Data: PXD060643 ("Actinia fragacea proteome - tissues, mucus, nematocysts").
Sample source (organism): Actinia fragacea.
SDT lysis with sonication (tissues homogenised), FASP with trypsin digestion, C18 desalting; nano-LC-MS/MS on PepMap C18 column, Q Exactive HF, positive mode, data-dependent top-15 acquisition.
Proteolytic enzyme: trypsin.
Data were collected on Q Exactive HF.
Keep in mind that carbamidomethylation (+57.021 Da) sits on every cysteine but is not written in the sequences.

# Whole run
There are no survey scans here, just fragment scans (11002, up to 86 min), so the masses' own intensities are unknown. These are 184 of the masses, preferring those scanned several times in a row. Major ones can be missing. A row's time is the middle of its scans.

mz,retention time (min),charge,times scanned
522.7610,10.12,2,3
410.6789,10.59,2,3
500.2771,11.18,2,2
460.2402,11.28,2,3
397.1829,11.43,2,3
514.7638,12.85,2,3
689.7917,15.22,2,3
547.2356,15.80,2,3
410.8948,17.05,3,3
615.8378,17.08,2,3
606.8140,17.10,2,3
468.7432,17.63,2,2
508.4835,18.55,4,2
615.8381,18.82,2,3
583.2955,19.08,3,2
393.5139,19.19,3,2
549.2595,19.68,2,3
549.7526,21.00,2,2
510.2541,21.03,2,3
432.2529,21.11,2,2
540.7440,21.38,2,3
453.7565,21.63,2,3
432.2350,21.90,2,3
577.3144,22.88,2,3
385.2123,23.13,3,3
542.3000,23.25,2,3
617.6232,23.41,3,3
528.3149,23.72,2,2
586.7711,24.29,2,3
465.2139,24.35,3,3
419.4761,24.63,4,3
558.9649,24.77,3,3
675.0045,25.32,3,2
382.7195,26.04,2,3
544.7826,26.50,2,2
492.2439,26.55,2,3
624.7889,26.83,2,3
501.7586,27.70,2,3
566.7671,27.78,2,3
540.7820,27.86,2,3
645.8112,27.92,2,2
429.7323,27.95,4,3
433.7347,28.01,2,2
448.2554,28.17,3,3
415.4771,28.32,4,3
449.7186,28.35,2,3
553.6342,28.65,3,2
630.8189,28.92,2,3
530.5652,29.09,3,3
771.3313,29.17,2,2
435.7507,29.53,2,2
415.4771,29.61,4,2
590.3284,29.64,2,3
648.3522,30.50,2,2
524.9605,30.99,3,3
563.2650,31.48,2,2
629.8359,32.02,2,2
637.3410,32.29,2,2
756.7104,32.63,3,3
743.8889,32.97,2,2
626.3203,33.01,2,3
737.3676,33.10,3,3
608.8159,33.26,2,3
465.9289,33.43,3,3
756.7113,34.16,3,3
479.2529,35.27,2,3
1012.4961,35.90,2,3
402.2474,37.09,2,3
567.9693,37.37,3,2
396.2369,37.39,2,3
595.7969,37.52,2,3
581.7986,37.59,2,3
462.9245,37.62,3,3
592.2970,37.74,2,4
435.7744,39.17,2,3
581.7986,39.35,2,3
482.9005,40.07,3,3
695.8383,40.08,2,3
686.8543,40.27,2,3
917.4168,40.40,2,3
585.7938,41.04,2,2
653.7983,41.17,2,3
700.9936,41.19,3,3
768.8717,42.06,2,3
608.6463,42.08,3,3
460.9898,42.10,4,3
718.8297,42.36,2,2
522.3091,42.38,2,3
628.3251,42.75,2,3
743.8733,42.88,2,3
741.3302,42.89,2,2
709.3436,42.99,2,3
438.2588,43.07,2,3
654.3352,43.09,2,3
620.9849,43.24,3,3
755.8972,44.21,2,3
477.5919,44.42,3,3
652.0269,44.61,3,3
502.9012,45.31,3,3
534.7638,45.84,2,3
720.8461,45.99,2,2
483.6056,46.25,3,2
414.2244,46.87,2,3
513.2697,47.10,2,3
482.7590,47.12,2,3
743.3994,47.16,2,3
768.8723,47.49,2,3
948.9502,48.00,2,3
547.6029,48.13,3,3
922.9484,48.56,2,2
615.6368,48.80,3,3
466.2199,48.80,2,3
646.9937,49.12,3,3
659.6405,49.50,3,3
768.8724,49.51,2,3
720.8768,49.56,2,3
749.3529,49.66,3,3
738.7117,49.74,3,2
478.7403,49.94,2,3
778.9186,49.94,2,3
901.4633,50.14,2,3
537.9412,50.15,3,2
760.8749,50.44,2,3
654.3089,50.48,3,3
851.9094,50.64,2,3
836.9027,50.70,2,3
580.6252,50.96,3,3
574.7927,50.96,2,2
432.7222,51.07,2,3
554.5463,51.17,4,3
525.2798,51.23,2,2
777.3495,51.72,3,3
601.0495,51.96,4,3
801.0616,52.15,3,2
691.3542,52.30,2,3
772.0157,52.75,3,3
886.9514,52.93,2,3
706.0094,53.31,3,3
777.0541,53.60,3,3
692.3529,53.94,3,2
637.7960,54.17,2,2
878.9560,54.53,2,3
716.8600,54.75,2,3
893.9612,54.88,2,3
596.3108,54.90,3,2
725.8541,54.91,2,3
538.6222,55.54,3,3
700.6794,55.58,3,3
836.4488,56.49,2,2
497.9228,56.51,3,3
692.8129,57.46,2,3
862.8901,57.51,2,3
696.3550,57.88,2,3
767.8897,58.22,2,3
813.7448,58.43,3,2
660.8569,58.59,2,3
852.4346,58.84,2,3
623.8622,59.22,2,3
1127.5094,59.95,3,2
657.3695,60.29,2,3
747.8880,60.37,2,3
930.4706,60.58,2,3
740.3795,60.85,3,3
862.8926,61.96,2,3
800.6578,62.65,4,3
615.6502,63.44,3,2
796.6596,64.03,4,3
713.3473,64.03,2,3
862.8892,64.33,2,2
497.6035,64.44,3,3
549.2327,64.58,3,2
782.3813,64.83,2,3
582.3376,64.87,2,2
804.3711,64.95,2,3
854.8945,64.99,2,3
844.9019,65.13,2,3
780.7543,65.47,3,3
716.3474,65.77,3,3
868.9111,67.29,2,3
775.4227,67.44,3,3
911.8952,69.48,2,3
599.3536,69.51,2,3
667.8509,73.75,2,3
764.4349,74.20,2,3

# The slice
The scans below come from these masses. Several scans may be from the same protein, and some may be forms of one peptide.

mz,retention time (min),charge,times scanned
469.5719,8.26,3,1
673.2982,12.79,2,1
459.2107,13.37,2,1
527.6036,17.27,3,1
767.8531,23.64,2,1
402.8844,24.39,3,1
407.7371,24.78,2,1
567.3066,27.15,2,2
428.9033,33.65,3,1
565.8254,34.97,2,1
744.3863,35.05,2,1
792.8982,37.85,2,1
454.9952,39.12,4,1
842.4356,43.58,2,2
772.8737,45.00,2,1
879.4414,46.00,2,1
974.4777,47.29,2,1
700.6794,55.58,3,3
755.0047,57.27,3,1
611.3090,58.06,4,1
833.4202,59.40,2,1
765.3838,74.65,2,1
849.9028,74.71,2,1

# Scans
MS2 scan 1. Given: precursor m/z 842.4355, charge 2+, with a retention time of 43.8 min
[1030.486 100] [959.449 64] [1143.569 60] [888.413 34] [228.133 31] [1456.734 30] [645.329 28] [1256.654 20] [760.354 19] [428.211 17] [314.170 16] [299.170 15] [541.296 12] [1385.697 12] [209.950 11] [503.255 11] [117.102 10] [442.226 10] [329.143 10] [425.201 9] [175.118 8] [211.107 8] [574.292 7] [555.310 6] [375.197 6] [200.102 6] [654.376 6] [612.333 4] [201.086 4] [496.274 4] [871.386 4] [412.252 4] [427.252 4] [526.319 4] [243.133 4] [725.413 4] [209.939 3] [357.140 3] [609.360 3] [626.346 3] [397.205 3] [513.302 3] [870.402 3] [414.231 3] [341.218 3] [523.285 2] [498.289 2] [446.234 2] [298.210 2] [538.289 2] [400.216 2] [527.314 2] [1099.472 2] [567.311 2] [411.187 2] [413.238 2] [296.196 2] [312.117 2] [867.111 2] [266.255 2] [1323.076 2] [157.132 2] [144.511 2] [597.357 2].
What each peak is: 175.12 y1+ +R, 375.20 y3+ +AE, 446.23 y4+ +A, 503.26 y5+ +G, 574.29 y6+ +A, 645.33 y7+ +A, 760.35 y8+ +D, 888.41 y9+ +Q, 959.45 y10+ +A, 1030.49 y11+ +A, 1143.57 y12+ +L, 1256.65 y13+ +L, 1385.70 y14+ +E, 1456.73 y15+ +A, 228.13 b2+ +VQ, 299.17 b3+ +A, 428.21 b4+ +E, 541.30 b5+ +L, 654.38 b6+ +L, 725.41 b7+ +A, 870.40 y9-H2O+, 871.39 y9-NH3+, 211.11 b2-NH3+, 411.19 b4-NH3+, 523.29 b5-H2O+, 400.22 a4+, 513.30 a5+, 200.10 int. QA, 201.09 int. AE, 243.13 int. EL, 298.21 int. LLA, 314.17 int. AEL, 329.14 int. QAE, 427.25 int. AELL, 442.23 int. QAEL
Sequence: VQAELLAAQDAAGAAER 99%

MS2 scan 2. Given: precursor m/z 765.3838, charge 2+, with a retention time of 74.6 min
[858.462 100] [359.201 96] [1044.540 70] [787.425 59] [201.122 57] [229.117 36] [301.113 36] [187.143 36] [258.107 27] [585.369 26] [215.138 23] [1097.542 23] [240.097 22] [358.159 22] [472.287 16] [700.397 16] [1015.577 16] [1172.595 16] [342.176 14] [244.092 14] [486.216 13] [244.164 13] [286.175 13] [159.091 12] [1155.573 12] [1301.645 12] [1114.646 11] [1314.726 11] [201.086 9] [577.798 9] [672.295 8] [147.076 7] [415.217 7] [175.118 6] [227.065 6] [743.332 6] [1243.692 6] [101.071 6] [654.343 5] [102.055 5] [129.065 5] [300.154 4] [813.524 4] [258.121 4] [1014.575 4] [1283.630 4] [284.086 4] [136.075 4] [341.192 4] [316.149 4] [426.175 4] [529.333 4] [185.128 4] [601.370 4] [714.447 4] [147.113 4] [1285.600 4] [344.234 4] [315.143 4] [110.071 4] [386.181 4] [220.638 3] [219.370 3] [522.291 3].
What each peak is: 175.12 y1+ +R, 359.20 y3+ +PS, 472.29 y4+ +L, 585.37 y5+ +L, 700.40 y6+ +D, 787.43 y7+ +S, 858.46 y8+ +A, 1044.54 y9+ +W, 1172.60 y10+ +Q, 1301.65 y11+ +E, 229.12 b2+ +DI, 358.16 b3+ +E, 486.22 b4+ +Q, 672.30 b5+ +W, 743.33 b6+ +A, 341.19 y3-H2O+, 342.18 y3-NH3+, 1155.57 y10-NH3+, 577.80 y10-H2O++, 1283.63 y11-H2O+, 201.12 a2+, 240.10 int. EQ-H2O, 258.11 int. EQ, 258.12 int. WA, 315.14 int. QW, 316.15 int. SDL, 386.18 int. QWA, 101.07 immonium Q, 102.06 immonium E, 159.09 immonium W
Sequence: DIEQWASDLLPSR 99%

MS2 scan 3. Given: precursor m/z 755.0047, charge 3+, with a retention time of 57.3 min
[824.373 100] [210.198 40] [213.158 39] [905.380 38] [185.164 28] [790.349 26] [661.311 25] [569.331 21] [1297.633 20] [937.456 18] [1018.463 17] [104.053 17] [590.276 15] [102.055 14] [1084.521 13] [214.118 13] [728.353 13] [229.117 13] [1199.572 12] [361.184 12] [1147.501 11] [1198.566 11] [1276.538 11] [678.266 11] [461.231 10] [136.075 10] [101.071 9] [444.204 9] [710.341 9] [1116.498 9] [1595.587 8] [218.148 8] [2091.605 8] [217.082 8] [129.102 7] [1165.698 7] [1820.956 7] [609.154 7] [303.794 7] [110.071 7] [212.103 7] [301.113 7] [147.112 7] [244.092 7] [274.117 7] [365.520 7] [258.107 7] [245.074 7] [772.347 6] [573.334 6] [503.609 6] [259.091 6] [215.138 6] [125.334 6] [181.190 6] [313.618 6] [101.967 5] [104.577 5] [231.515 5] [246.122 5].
What each peak is: 147.11 y1+ +K, 218.15 y2+ +A, 461.23 y4+ +NE, 590.28 y5+ +E, 661.31 y6+ +A, 790.35 y7+ +E, 905.38 y8+ +D, 1018.46 y9+ +L, 1147.50 y10+ +E, 1276.54 y11+ +E, 229.12 b2+ +LD, 728.35 b7+, 1116.50 b10+ +MQE, 129.10 y1-H2O+, 444.20 y4-NH3+, 772.35 y7-H2O+, 710.34 b7-H2O+, 301.11 int. DGQ, 101.07 immonium Q, 102.06 immonium E, 104.05 immonium M
Sequence: LDGQVNTMQEELDEAENEAK 99%

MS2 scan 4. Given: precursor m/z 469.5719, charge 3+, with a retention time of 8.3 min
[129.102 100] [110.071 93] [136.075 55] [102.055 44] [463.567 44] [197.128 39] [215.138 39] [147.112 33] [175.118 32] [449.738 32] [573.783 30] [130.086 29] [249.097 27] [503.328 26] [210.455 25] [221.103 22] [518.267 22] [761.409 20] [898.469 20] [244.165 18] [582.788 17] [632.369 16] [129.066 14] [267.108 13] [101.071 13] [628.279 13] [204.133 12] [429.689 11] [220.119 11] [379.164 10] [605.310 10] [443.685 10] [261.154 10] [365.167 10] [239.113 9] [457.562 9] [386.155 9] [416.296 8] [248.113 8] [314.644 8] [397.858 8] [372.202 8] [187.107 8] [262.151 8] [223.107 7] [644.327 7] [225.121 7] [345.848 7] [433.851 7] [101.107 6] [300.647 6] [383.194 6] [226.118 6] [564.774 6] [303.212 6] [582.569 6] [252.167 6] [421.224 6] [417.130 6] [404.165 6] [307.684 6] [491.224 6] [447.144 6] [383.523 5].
What each peak is: 175.12 y1+ +R, 303.21 y2+ +K, 416.30 y3+ +I, 503.33 y4+ +S, 252.17 y4++, 632.37 y5+ +E, 761.41 y6+ +E, 898.47 y7+ +H, 449.74 y7++, 518.27 y8++ +H, 345.85 y8+++, 582.79 y9++ +E, 307.68 y5-H2O++, 372.20 y6-H2O++, 573.78 y9-H2O++, 225.12 b2-H2O+, 491.22 b4-H2O+, 628.28 b5-H2O+, 314.64 b5-H2O++, 379.16 b6-H2O++, 443.69 b7-H2O++, 102.06 a1+, 215.14 a2+, 463.57 prec-H2O+++, 239.11 int. EH-CO, 249.10 int. EH-H2O, 267.11 int. EH, 386.16 int. EHH-H2O, 404.17 int. EHH, 101.11 immonium K, 110.07 immonium H
Sequence: EIEHHEESIKR 99%

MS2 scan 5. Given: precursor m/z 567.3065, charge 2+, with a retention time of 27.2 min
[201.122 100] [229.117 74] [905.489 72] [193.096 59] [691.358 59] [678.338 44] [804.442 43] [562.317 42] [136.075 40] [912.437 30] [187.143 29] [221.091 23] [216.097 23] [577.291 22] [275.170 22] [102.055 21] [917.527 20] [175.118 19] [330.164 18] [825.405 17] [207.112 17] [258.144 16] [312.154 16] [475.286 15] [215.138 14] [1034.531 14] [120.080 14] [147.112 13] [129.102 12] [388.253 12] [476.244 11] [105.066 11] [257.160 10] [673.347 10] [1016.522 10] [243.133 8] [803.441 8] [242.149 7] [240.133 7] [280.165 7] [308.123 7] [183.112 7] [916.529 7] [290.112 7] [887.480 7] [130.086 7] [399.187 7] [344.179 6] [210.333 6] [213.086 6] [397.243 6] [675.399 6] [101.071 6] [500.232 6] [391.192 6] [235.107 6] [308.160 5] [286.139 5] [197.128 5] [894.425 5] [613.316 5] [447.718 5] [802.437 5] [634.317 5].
What each peak is: 147.11 y1+ +K, 275.17 y2+ +Q, 388.25 y3+ +L, 475.29 y4+ +S, 562.32 y5+ +S, 691.36 y6+ +E, 804.44 y7+ +L, 905.49 y8+ +T, 1034.53 y9+ +E, 229.12 b2+ +VE, 330.16 b3+ +T, 129.10 y1-H2O+, 130.09 y1-NH3+, 257.16 y2-H2O+, 258.14 y2-NH3+, 673.35 y6-H2O+, 887.48 y8-H2O+, 1016.52 y9-H2O+, 312.15 b3-H2O+, 201.12 a2+, 187.14 int. TL-CO, 197.13 int. TL-H2O, 215.14 int. TL, 242.15 int. LQ, 243.13 int. LE, 344.18 int. ETL, 101.07 immonium Q, 102.06 immonium E
Sequence: VETLESSLQK 99%
Further peaks fit a co-eluting peptide: GYSFTTTAER (2+), giving 175.12 y1+, 221.09 b2+, 308.12 b3+, 476.24 y4+, 577.29 y5+, 678.34 y6+, 825.41 y7+, 912.44 y8+

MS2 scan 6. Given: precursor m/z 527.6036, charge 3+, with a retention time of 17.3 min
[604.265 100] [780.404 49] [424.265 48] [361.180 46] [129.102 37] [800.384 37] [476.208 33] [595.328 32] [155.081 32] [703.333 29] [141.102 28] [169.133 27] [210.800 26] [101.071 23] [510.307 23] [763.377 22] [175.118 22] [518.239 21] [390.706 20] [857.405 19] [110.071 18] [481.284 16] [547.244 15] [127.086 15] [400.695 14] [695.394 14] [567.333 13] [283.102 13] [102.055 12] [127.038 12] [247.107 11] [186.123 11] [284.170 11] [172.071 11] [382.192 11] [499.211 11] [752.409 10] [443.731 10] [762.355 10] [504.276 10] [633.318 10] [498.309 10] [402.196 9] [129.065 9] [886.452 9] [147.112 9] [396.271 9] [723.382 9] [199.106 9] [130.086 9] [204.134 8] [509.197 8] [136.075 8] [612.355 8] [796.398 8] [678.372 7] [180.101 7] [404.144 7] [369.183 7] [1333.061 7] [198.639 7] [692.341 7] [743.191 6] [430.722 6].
What each peak is: no ion series assigned
Sequence: no confident match

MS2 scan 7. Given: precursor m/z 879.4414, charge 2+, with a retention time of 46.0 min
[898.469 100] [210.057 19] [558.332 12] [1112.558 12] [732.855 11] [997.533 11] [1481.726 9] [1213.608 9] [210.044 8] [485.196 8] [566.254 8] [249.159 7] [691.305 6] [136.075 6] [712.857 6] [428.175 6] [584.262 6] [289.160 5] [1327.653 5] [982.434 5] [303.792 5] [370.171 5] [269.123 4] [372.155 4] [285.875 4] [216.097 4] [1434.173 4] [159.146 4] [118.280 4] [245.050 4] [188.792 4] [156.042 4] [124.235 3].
What each peak is: 289.16 y3+ +GGR, 558.33 y6+ +IGV, 898.47 y10+, 997.53 y11+ +V, 1112.56 y12+ +D, 1213.61 y13+ +T, 1327.65 y14+ +N, 712.86 y15++ +P, 1481.73 y16+ +G, 732.86 y16-NH3++, 249.16 a2+, 216.10 int. NT, 269.12 int. GPN, 370.17 int. GPNT, 428.18 int. PNTD, 136.08 immonium Y
Sequence: YIGPNTDVPAGDIGVGGR 99%

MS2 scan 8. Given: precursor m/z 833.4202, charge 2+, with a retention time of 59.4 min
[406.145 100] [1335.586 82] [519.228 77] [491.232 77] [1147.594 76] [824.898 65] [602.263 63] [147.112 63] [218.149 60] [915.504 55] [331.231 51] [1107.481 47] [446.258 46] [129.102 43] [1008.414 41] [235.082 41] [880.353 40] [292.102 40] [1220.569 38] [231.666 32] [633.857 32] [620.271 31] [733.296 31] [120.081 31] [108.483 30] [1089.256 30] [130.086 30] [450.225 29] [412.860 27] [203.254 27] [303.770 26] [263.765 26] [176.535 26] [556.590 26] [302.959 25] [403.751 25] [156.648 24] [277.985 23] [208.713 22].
What each peak is: 147.11 y1+ +K, 218.15 y2+ +A, 331.23 y3+ +I, 446.26 y4+ +D, 915.50 y8+, 1147.59 y10+ +TM, 235.08 b2+ +HN[-17.0265], 292.10 b3+ +G, 406.15 b4+ +N, 519.23 b5+ +I, 620.27 b6+ +T, 880.35 b8+ +ME, 1008.41 b9+ +Q, 1107.48 b10+ +V, 1220.57 b11+ +I, 1335.59 b12+ +D, 129.10 y1-H2O+, 130.09 y1-NH3+, 602.26 b6-H2O+, 733.30 b7-H2O+, 491.23 a5+, 824.90 prec-NH3++
Sequence: HN[-17.0265]GNITMEQVIDIAK 70%

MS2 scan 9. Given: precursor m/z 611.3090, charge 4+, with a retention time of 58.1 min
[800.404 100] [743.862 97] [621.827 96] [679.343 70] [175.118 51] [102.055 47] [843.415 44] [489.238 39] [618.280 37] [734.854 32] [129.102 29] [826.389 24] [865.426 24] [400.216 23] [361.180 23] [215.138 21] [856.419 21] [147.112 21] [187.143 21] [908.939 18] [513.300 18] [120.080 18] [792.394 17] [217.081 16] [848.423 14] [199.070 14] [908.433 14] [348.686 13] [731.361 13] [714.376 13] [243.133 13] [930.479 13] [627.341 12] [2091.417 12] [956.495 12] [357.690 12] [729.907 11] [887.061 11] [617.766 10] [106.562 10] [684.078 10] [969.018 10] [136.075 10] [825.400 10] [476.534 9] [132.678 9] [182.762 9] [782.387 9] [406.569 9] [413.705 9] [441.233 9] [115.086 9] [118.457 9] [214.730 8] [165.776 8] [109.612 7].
What each peak is: 175.12 y1+ +R, 361.18 y3+ +AD, 489.24 y4+ +Q, 618.28 y5+ +E, 731.36 y6+ +L, 621.83 y10++, 679.34 y11++ +D, 743.86 y12++ +E, 800.40 y13++ +L, 908.43 y15++ +SE, 400.22 b4+, 513.30 b5+ +L, 627.34 b6+ +N, 714.38 b7+ +S, 357.69 b7++, 843.42 b8+ +E, 956.50 b9+ +L, 792.39 b14++, 856.42 b15++ +Q, 734.85 y12-H2O++, 348.69 b7-H2O++, 825.40 b8-H2O+, 826.39 b8-NH3+, 199.07 int. SE-H2O, 215.14 int. EL-CO, 217.08 int. SE, 243.13 int. EL, 102.06 immonium E, 908.94 y15++ 13C
Sequence: KAAELNSELEDLRNQLEQADR 99%

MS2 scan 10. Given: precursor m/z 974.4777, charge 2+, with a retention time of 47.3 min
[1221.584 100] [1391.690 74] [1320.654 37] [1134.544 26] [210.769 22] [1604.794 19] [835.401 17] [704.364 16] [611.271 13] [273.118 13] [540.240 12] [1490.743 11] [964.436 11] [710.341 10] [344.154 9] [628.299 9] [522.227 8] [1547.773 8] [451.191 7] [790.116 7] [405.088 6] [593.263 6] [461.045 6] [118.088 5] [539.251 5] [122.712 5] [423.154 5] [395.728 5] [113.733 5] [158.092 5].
What each peak is: 704.36 y6+, 835.40 y7+ +M, 964.44 y8+ +E, 1134.54 y10+ +GL, 1221.58 y11+ +S, 1320.65 y12+ +V, 1391.69 y13+ +A, 1490.74 y14+ +V, 1547.77 y15+ +G, 1604.79 y16+ +G, 273.12 b3+ +ASN, 344.15 b4+ +A, 628.30 b8+, 158.09 y1-NH3+, 539.25 b7-H2O+, 540.24 b7-NH3+, 611.27 b8-NH3+, 710.34 b9-NH3+
Sequence: ASNAGGVAVSGLEMSQNSLR 99%

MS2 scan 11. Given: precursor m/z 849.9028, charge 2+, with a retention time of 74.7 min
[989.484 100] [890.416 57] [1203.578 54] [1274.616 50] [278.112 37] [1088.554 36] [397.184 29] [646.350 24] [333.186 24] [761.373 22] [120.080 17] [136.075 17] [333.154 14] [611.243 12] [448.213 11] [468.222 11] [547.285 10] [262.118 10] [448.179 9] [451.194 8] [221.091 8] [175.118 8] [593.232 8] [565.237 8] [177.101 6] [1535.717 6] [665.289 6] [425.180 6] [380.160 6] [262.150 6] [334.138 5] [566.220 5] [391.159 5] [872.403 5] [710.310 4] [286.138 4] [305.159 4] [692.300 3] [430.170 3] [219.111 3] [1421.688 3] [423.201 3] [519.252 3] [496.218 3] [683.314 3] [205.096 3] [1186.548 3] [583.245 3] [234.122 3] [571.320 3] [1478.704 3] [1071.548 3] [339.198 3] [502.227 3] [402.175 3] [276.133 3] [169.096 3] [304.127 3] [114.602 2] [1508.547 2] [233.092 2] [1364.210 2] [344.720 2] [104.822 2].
What each peak is: 175.12 y1+ +R, 262.15 y2+ +S, 333.19 y3+ +A, 448.21 y4+ +D, 547.29 y5+ +V, 646.35 y6+ +V, 761.37 y7+ +D, 890.42 y8+ +E, 989.48 y9+ +V, 1088.55 y10+ +V, 1203.58 y11+ +D, 1274.62 y12+ +A, 1421.69 y13+ +F, 1478.70 y14+ +G, 1535.72 y15+ +G, 221.09 b2+ +YG, 278.11 b3+ +G, 425.18 b4+ +F, 496.22 b5+ +A, 611.24 b6+ +D, 710.31 b7+ +V, 872.40 y8-H2O+, 1186.55 y11-NH3+, 593.23 b6-H2O+, 692.30 b7-H2O+, 397.18 a4+, 468.22 a5+, 583.25 a6+, 177.10 int. GF-CO, 205.10 int. GF, 219.11 int. FA, 262.12 int. GGF, 276.13 int. GFA, 286.14 int. ADV, 333.15 int. GGFA, 334.14 int. FAD, 391.16 int. GFAD, 120.08 immonium F, 136.08 immonium Y
Sequence: YGGFADVVEDVVDASR 99%

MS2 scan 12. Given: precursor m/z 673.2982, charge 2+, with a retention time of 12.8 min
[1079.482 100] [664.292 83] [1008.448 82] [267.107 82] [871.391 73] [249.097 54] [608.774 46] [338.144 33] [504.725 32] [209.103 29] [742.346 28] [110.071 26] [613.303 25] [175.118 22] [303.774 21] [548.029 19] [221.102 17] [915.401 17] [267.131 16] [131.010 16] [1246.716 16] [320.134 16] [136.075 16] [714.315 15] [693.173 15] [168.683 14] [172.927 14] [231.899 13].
What each peak is: 175.12 y1+ +R, 613.30 y4+ +QYF, 742.35 y5+ +E, 871.39 y6+ +E, 1008.45 y7+ +H, 504.73 y7++, 1079.48 y8+ +A, 608.77 y9++ +H, 267.11 b2+ +EH, 338.14 b3+ +A, 249.10 b2-H2O+, 320.13 b3-H2O+, 664.29 prec-H2O++, 209.10 int. HA, 110.07 immonium H, 136.08 immonium Y
Sequence: EHAHEEQYFR 99%

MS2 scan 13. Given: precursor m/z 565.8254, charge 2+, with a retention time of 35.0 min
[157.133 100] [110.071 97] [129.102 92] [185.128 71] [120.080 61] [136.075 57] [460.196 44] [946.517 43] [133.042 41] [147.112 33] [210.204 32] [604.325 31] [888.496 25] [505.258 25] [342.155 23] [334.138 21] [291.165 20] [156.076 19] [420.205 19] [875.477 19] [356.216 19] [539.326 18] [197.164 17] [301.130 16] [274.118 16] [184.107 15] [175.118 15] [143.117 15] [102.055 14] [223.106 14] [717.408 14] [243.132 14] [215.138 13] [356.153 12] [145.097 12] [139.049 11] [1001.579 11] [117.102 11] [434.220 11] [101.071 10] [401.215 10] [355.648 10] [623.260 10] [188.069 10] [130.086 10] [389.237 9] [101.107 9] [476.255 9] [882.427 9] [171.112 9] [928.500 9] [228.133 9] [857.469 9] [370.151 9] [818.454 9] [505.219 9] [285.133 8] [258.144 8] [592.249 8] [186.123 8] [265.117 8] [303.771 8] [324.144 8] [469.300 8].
What each peak is: 147.11 y1+ +K, 434.22 y4+ +EAS, 505.26 y5+ +A, 604.33 y6+ +V, 717.41 y7+ +L, 818.45 y8+ +T, 875.48 y9+ +G, 946.52 y10+ +A, 185.13 b2+ +AI, 129.10 y1-H2O+, 130.09 y1-NH3+, 401.22 y8-NH3++, 857.47 y9-H2O+, 928.50 y10-H2O+, 157.13 a2+, 101.11 immonium K, 102.06 immonium E
Sequence: AIAGTLVAEASK 99%

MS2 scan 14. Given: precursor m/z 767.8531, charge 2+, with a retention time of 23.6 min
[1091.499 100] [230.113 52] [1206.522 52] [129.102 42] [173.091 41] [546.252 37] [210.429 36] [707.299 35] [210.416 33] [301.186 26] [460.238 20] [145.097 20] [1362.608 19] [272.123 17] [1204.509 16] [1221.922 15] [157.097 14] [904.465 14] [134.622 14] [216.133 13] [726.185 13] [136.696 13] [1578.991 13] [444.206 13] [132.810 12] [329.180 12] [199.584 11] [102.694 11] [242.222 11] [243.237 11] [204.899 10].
What each peak is: 460.24 y4+, 707.30 y6+ +SC, 1091.50 y10+, 546.25 y10++, 1206.52 y11+ +D, 1362.61 y13+ +GV, 173.09 b2+ +TA, 230.11 b3+ +G, 329.18 b4+ +V, 444.21 b5+ +D, 145.10 a2+, 301.19 a4+, 129.10 int. GV-CO, 157.10 int. GV, 216.13 int. SK, 272.12 int. GVD
Sequence: TAGVDPSTVSCPSKE 90%

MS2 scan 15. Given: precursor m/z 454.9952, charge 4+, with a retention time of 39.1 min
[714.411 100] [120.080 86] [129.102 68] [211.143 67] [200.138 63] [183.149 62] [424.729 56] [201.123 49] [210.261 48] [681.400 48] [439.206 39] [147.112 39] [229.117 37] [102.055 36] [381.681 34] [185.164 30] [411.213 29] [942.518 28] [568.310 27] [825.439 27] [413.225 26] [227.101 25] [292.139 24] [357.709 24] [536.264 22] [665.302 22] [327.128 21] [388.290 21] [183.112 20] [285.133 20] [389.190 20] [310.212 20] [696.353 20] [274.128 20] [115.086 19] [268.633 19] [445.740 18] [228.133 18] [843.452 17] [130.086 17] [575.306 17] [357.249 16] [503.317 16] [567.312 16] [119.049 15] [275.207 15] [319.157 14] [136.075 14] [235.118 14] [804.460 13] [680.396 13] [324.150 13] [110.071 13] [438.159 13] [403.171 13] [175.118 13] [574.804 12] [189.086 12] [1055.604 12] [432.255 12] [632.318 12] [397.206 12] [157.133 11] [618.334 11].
What each peak is: 147.11 y1+ +K, 275.21 y2+ +K, 388.29 y3+ +L, 503.32 y4+ +D, 714.41 y6+ +PN, 357.71 y6++, 843.45 y7+ +E, 942.52 y8+ +V, 1055.60 y9+ +L, 292.14 b3+ +GPH, 439.21 b4+ +F, 536.26 b5+ +P, 268.63 b5++, 665.30 b6+ +E, 381.68 b7++ +P, 129.10 y1-H2O+, 130.09 y1-NH3+, 825.44 y7-H2O+, 413.23 y7-H2O++, 274.13 b3-H2O+, 324.15 b6-H2O++, 411.21 a4+, 310.21 int. PLV, 327.13 int. PND, 568.31 int. PNDLK, 102.06 immonium E, 110.07 immonium H, 120.08 immonium F
Sequence: GPHFPEPLVEPNDLKK 99%

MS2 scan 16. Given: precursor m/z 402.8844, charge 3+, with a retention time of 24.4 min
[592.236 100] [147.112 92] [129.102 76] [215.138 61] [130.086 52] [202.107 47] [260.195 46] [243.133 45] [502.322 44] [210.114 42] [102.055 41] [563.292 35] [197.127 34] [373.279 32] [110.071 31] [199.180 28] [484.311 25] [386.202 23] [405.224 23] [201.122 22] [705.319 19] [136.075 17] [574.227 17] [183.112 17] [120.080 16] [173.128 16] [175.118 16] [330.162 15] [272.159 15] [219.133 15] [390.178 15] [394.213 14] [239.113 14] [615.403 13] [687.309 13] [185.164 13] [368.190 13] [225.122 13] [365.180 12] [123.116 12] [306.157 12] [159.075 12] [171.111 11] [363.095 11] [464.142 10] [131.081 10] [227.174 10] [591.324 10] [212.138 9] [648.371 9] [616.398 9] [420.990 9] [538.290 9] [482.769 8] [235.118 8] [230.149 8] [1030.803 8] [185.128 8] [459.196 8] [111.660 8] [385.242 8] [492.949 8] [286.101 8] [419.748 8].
What each peak is: 147.11 y1+ +K, 260.20 y2+ +I, 373.28 y3+ +I, 502.32 y4+ +E, 615.40 y5+ +L, 230.15 b2+ +KT, 390.18 b3+ +C, 592.24 b5+ +SD, 705.32 b6+ +L, 129.10 y1-H2O+, 130.09 y1-NH3+, 484.31 y4-H2O+, 212.14 b2-H2O+, 459.20 b4-H2O+, 574.23 b5-H2O+, 687.31 b6-H2O+, 363.10 int. CSD, 464.14 int. TCSD, 102.06 immonium E
Sequence: KTCSDLEIIK 99%

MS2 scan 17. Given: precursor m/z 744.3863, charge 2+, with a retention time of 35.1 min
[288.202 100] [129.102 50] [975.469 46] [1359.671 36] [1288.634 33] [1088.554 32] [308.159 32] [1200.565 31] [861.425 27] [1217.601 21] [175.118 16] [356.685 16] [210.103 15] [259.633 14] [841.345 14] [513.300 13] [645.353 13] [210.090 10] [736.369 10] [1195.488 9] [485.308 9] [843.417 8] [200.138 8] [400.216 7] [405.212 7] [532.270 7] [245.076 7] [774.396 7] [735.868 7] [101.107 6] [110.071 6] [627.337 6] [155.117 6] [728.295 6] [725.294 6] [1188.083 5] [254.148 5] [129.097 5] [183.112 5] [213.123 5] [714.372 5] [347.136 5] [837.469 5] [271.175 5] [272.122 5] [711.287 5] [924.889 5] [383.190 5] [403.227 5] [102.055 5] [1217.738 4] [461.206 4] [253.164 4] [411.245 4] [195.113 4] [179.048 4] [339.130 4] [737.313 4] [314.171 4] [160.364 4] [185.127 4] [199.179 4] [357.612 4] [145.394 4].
Against scan 9, the neutral mass is about 954.45 Da lighter. Recurring here: that scan's b4+, b5+, b6+, b7+, b8+ and y1+.
What each peak is: 175.12 y1+ +R, 288.20 y2+ +L, 403.23 y3+ +D, 532.27 y4+ +E, 645.35 y5+ +L, 774.40 y6+ +E, 861.43 y7+ +S, 975.47 y8+ +N, 1088.55 y9+ +L, 1217.60 y10+ +E, 1288.63 y11+ +A, 1359.67 y12+ +A, 200.14 b2+ +KA, 271.18 b3+ +A, 400.22 b4+ +E, 513.30 b5+ +L, 627.34 b6+ +N, 314.17 b6++, 714.37 b7+ +S, 843.42 b8+ +E, 1200.57 b11+ +LED, 183.11 b2-NH3+, 253.16 b3-H2O+, 254.15 b3-NH3+, 383.19 b4-NH3+, 101.11 a1+, 485.31 a5+, 735.87 prec-NH3++, 245.08 int. ED, 272.12 int. AAE, 102.06 immonium E, 736.37 prec-NH3++ 13C
Sequence: KAAELNSELEDLR 99%

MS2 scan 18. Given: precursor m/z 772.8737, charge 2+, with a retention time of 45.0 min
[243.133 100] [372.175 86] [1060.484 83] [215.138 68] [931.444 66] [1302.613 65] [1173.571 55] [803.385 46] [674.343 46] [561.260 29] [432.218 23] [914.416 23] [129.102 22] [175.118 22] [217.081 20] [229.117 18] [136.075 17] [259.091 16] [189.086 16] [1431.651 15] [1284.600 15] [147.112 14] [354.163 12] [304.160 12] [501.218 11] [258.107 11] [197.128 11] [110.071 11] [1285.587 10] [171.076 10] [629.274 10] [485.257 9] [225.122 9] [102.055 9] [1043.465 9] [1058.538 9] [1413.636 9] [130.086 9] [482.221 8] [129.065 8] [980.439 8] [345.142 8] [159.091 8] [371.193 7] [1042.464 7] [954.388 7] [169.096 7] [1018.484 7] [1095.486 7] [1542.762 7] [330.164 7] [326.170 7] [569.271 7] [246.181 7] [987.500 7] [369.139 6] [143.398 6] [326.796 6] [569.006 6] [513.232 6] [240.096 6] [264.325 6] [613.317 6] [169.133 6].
What each peak is: 175.12 y1+ +R, 304.16 y2+ +E, 432.22 y3+ +Q, 561.26 y4+ +E, 674.34 y5+ +L, 803.39 y6+ +E, 931.44 y7+ +Q, 1060.48 y8+ +E, 1173.57 y9+ +L, 1302.61 y10+ +E, 1431.65 y11+ +E, 243.13 b2+ +IE, 372.18 b3+ +E, 485.26 b4+ +L, 914.42 y7-NH3+, 1043.47 y8-NH3+, 1284.60 y10-H2O+, 1285.59 y10-NH3+, 1413.64 y11-H2O+, 225.12 b2-H2O+, 354.16 b3-H2O+, 215.14 a2+, 240.10 int. EQ-H2O, 258.11 int. EQ, 259.09 int. EE, 371.19 int. LEQ, 501.22 int. EELE, 102.06 immonium E
Sequence: IEELEQELEQER 99%

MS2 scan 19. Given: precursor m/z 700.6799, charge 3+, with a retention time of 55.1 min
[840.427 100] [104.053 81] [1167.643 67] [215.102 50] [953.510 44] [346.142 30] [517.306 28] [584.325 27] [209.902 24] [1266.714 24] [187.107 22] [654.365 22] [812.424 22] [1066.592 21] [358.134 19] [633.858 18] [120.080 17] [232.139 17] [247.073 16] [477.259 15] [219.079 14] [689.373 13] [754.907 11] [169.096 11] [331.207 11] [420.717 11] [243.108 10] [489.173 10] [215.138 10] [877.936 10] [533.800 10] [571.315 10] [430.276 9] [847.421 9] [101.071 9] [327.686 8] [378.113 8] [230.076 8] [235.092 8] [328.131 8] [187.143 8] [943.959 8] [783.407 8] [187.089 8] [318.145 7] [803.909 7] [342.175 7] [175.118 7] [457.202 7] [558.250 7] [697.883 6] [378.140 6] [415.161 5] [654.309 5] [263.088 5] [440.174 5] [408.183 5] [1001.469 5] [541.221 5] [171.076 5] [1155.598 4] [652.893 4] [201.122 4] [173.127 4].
What each peak is: 175.12 y1+ +R, 232.14 y2+ +G, 840.43 b7+, 420.72 b7++, 953.51 b8+ +I, 477.26 b8++, 1066.59 b9+ +L, 533.80 b9++, 877.94 b14++, 812.42 a7+, 101.07 immonium Q, 120.08 immonium F
Sequence: HRQAFEAILFYYQSNGR 30%

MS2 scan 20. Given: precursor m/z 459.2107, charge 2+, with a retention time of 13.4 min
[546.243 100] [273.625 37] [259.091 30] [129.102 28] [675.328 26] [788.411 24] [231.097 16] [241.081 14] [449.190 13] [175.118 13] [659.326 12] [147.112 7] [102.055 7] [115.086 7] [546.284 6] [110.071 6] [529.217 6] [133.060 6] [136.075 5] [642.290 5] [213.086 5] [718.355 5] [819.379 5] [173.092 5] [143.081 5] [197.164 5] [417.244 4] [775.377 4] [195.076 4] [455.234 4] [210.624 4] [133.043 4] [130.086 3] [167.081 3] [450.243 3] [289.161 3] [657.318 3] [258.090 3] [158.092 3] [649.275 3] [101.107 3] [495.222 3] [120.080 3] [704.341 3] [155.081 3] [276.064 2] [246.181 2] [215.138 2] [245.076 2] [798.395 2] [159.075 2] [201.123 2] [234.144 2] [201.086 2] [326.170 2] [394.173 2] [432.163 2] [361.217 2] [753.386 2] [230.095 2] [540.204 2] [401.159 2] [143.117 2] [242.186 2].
What each peak is: 175.12 y1+ +R, 289.16 y2+ +N, 449.19 y3+ +C, 546.24 y4+ +P, 273.63 y4++, 659.33 y5+ +I, 259.09 b2+ +EE, 158.09 y1-NH3+, 432.16 y3-NH3+, 529.22 y4-NH3+, 241.08 b2-H2O+, 102.06 a1+, 231.10 a2+, 230.10 int. PC-CO, 258.09 int. PC, 133.04 immonium C(cam)
Sequence: EEIPCNR 99%

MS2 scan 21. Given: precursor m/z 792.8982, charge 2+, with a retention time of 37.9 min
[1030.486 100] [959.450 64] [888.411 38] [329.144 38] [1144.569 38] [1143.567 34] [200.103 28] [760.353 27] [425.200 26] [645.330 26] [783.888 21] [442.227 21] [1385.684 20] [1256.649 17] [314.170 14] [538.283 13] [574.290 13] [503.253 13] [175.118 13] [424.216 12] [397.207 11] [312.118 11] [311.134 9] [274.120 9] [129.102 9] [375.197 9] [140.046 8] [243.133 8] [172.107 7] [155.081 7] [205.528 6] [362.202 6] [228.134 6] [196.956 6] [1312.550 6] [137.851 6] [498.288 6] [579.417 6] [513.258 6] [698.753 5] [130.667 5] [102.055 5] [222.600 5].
Compared with scan 1, this peptide measures about 99.07 Da lighter. Recurring here: scan 1's y7+, y8+, y9+, y10+, y11+, y12+, y13+ and y14+. Moved by the same mass: that scan's b4+ to 329.14 (b3+ here), b5+ to 442.23 (b4+ here).
What each peak is: 175.12 y1+ +R, 375.20 y3+ +AE, 503.25 y5+ +GA, 574.29 y6+ +A, 645.33 y7+ +A, 760.35 y8+ +D, 888.41 y9+ +Q, 959.45 y10+ +A, 1030.49 y11+ +A, 1143.57 y12+ +L, 1256.65 y13+ +L, 1385.68 y14+ +E, 200.10 b2+ +QA, 329.14 b3+ +E, 442.23 b4+ +L, 311.13 b3-H2O+, 312.12 b3-NH3+, 424.22 b4-H2O+, 425.20 b4-NH3+, 538.28 b5-NH3+, 172.11 a2+, 783.89 prec-H2O++, 243.13 int. EL, 314.17 int. AEL, 102.06 immonium E, 1144.57 y12+ 13C
Sequence: QAELLAAQDAAGAAER 90%

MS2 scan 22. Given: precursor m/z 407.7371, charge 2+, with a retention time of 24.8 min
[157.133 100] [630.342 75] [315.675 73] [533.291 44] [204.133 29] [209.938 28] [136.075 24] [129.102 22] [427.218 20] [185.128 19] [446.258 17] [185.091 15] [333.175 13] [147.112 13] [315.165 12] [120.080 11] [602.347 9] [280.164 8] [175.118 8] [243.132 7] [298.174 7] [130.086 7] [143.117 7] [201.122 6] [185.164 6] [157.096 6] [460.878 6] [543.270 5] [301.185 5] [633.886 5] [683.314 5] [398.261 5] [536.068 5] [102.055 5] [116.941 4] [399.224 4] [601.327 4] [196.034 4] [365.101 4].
What each peak is: 147.11 y1+ +K, 204.13 y2+ +G, 333.18 y3+ +E, 446.26 y4+ +L, 533.29 y5+ +S, 630.34 y6+ +P, 315.68 y6++, 185.13 b2+ +AI, 129.10 y1-H2O+, 130.09 y1-NH3+, 315.17 y3-H2O+, 157.13 a2+, 399.22 prec-NH3++, 157.10 int. PS-CO, 185.09 int. PS, 201.12 int. SL, 243.13 int. LE, 280.16 int. IPS-H2O, 298.17 int. IPS, 427.22 int. PSLE, 102.06 immonium E
Sequence: AIPSLEGK 99%

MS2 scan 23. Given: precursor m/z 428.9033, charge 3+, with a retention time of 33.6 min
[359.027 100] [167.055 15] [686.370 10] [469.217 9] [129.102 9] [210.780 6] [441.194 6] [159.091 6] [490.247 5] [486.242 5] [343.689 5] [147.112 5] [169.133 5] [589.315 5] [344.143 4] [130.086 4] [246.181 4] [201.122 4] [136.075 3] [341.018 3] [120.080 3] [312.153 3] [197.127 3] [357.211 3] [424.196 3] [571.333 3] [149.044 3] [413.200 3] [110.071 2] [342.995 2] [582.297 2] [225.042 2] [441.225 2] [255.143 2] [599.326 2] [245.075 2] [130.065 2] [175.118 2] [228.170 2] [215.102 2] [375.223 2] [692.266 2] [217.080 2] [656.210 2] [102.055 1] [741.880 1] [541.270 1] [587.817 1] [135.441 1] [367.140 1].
What each peak is: 147.11 y1+ +K, 246.18 y2+ +V, 375.22 y3+ +E, 490.25 y4+ +D, 589.32 y5+ +V, 686.37 y6+ +P, 343.69 y6++, 486.24 b4+, 599.33 b5+ +I, 129.10 y1-H2O+, 130.09 y1-NH3+, 228.17 y2-H2O+, 357.21 y3-H2O+, 469.22 b4-NH3+, 582.30 b5-NH3+, 571.33 a5+, 312.15 int. PVD, 344.14 int. VDE, 441.19 int. PVDE, 102.06 immonium E, 159.09 immonium W
Sequence: KWGNIPVDEVK 99%

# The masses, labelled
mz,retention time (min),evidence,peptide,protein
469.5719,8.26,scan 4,EIEHHEESIKR,ATP synthase F1 subunit epsilon (A0A6P8I3I4)
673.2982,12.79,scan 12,EHAHEEQYFR,ATP synthase F1 subunit epsilon (A0A6P8I3I4)
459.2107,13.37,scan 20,EEIPCNR,Uncharacterized protein LOC116304236 (A0A6P8ISD3)
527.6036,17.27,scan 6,unknown,-
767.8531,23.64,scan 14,TAGVDPSTVSCPSKE,Uncharacterized protein LOC116304236 (A0A6P8ISD3)
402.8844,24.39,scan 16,KTCSDLEIIK,"Myosin heavy chain, striated muscle-like isoform X1 (A0A6P8IE54)"
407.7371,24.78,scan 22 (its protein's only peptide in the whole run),AIPSLEGK,Uncharacterized protein LOC116294019 (A0A6P8HLZ1) (rests on one peptide)
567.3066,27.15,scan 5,VETLESSLQK,"Myosin heavy chain, striated muscle-like isoform X1 (A0A6P8IE54)"
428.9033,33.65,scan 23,KWGNIPVDEVK,Uncharacterized protein LOC116302668 (A0A6P8IM20)
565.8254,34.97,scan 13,AIAGTLVAEASK,Inactive rhomboid protein 1-like isoform X1 (A0A6P8HNC9)
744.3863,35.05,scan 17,KAAELNSELEDLR,"Myosin heavy chain, striated muscle-like isoform X1 (A0A6P8IE54)"
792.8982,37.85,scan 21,QAELLAAQDAAGAAER,"Myosin heavy chain, striated muscle-like isoform X1 (A0A6P8IE54)"
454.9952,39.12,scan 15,GPHFPEPLVEPNDLKK,Uroporphyrinogen decarboxylase (A0A6P8HPR4)
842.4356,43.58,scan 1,VQAELLAAQDAAGAAER,"Myosin heavy chain, striated muscle-like isoform X1 (A0A6P8IE54)"
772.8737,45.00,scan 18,IEELEQELEQER,"Myosin heavy chain, striated muscle-like isoform X1 (A0A6P8IE54)"
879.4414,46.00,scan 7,YIGPNTDVPAGDIGVGGR,a variant or close relative of Glutamate dehydrogenase (A0A6P8IH17)
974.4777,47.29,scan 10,ASNAGGVAVSGLEMSQNSLR,Glutamate dehydrogenase (A0A6P8IH17)
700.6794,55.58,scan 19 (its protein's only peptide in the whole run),HRQAFEAILFYYQSNGR (only a guess),"Potassium voltage-gated channel protein Shaker-like (A0A6P8HEK8), if the peptide is right (rests on one peptide)"
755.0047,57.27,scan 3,LDGQVNTMQEELDEAENEAK,"Myosin heavy chain, striated muscle-like isoform X1 (A0A6P8IE54)"
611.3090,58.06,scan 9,KAAELNSELEDLRNQLEQADR,"Myosin heavy chain, striated muscle-like isoform X1 (A0A6P8IE54)"
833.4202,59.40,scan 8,HN[-17.0265]GNITMEQVIDIAK (uncertain),"Large ribosomal subunit protein uL11 (A0A6P8J5F6), if the peptide is right"
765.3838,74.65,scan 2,DIEQWASDLLPSR,40S ribosomal protein S15a-like (A0A6P8IRB2)
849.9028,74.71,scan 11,YGGFADVVEDVVDASR,Inactive rhomboid protein 1-like isoform X1 (A0A6P8HNC9)

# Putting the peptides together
- Scans 1, 3, 5, 9, 16, 17, 18 and 21: 8 peptides of Myosin heavy chain, striated muscle-like isoform X1 (LOC116299520, A0A6P8IE54, Actinia tenebrosa). These scans cover residues 1105-1116, 1258-1267, 1667-1687, 1720-1739, 1755-1771 and 1900-1909 of its 1948 residues.
- Scans 4 and 12: 2 peptides of ATP synthase F1 subunit epsilon (LOC116298165, A0A6P8I3I4, Actinia tenebrosa). These scans cover residues 61-70 and 94-104 of its 129 residues.
- Scans 7 and 10: 2 peptides of Glutamate dehydrogenase (LOC116301251, A0A6P8IH17, Actinia tenebrosa) or of its close relatives.
- Scans 11 and 13: 2 peptides of Inactive rhomboid protein 1-like isoform X1 (LOC116291191, A0A6P8HNC9, Actinia tenebrosa). These scans cover residues 147-162 and 206-217 of its 852 residues.
- Scans 14 and 20: 2 peptides of Uncharacterized protein LOC116304236 (LOC116304236, A0A6P8ISD3, Actinia tenebrosa). These scans cover residues 30-36 and 92-106 of its 106 residues.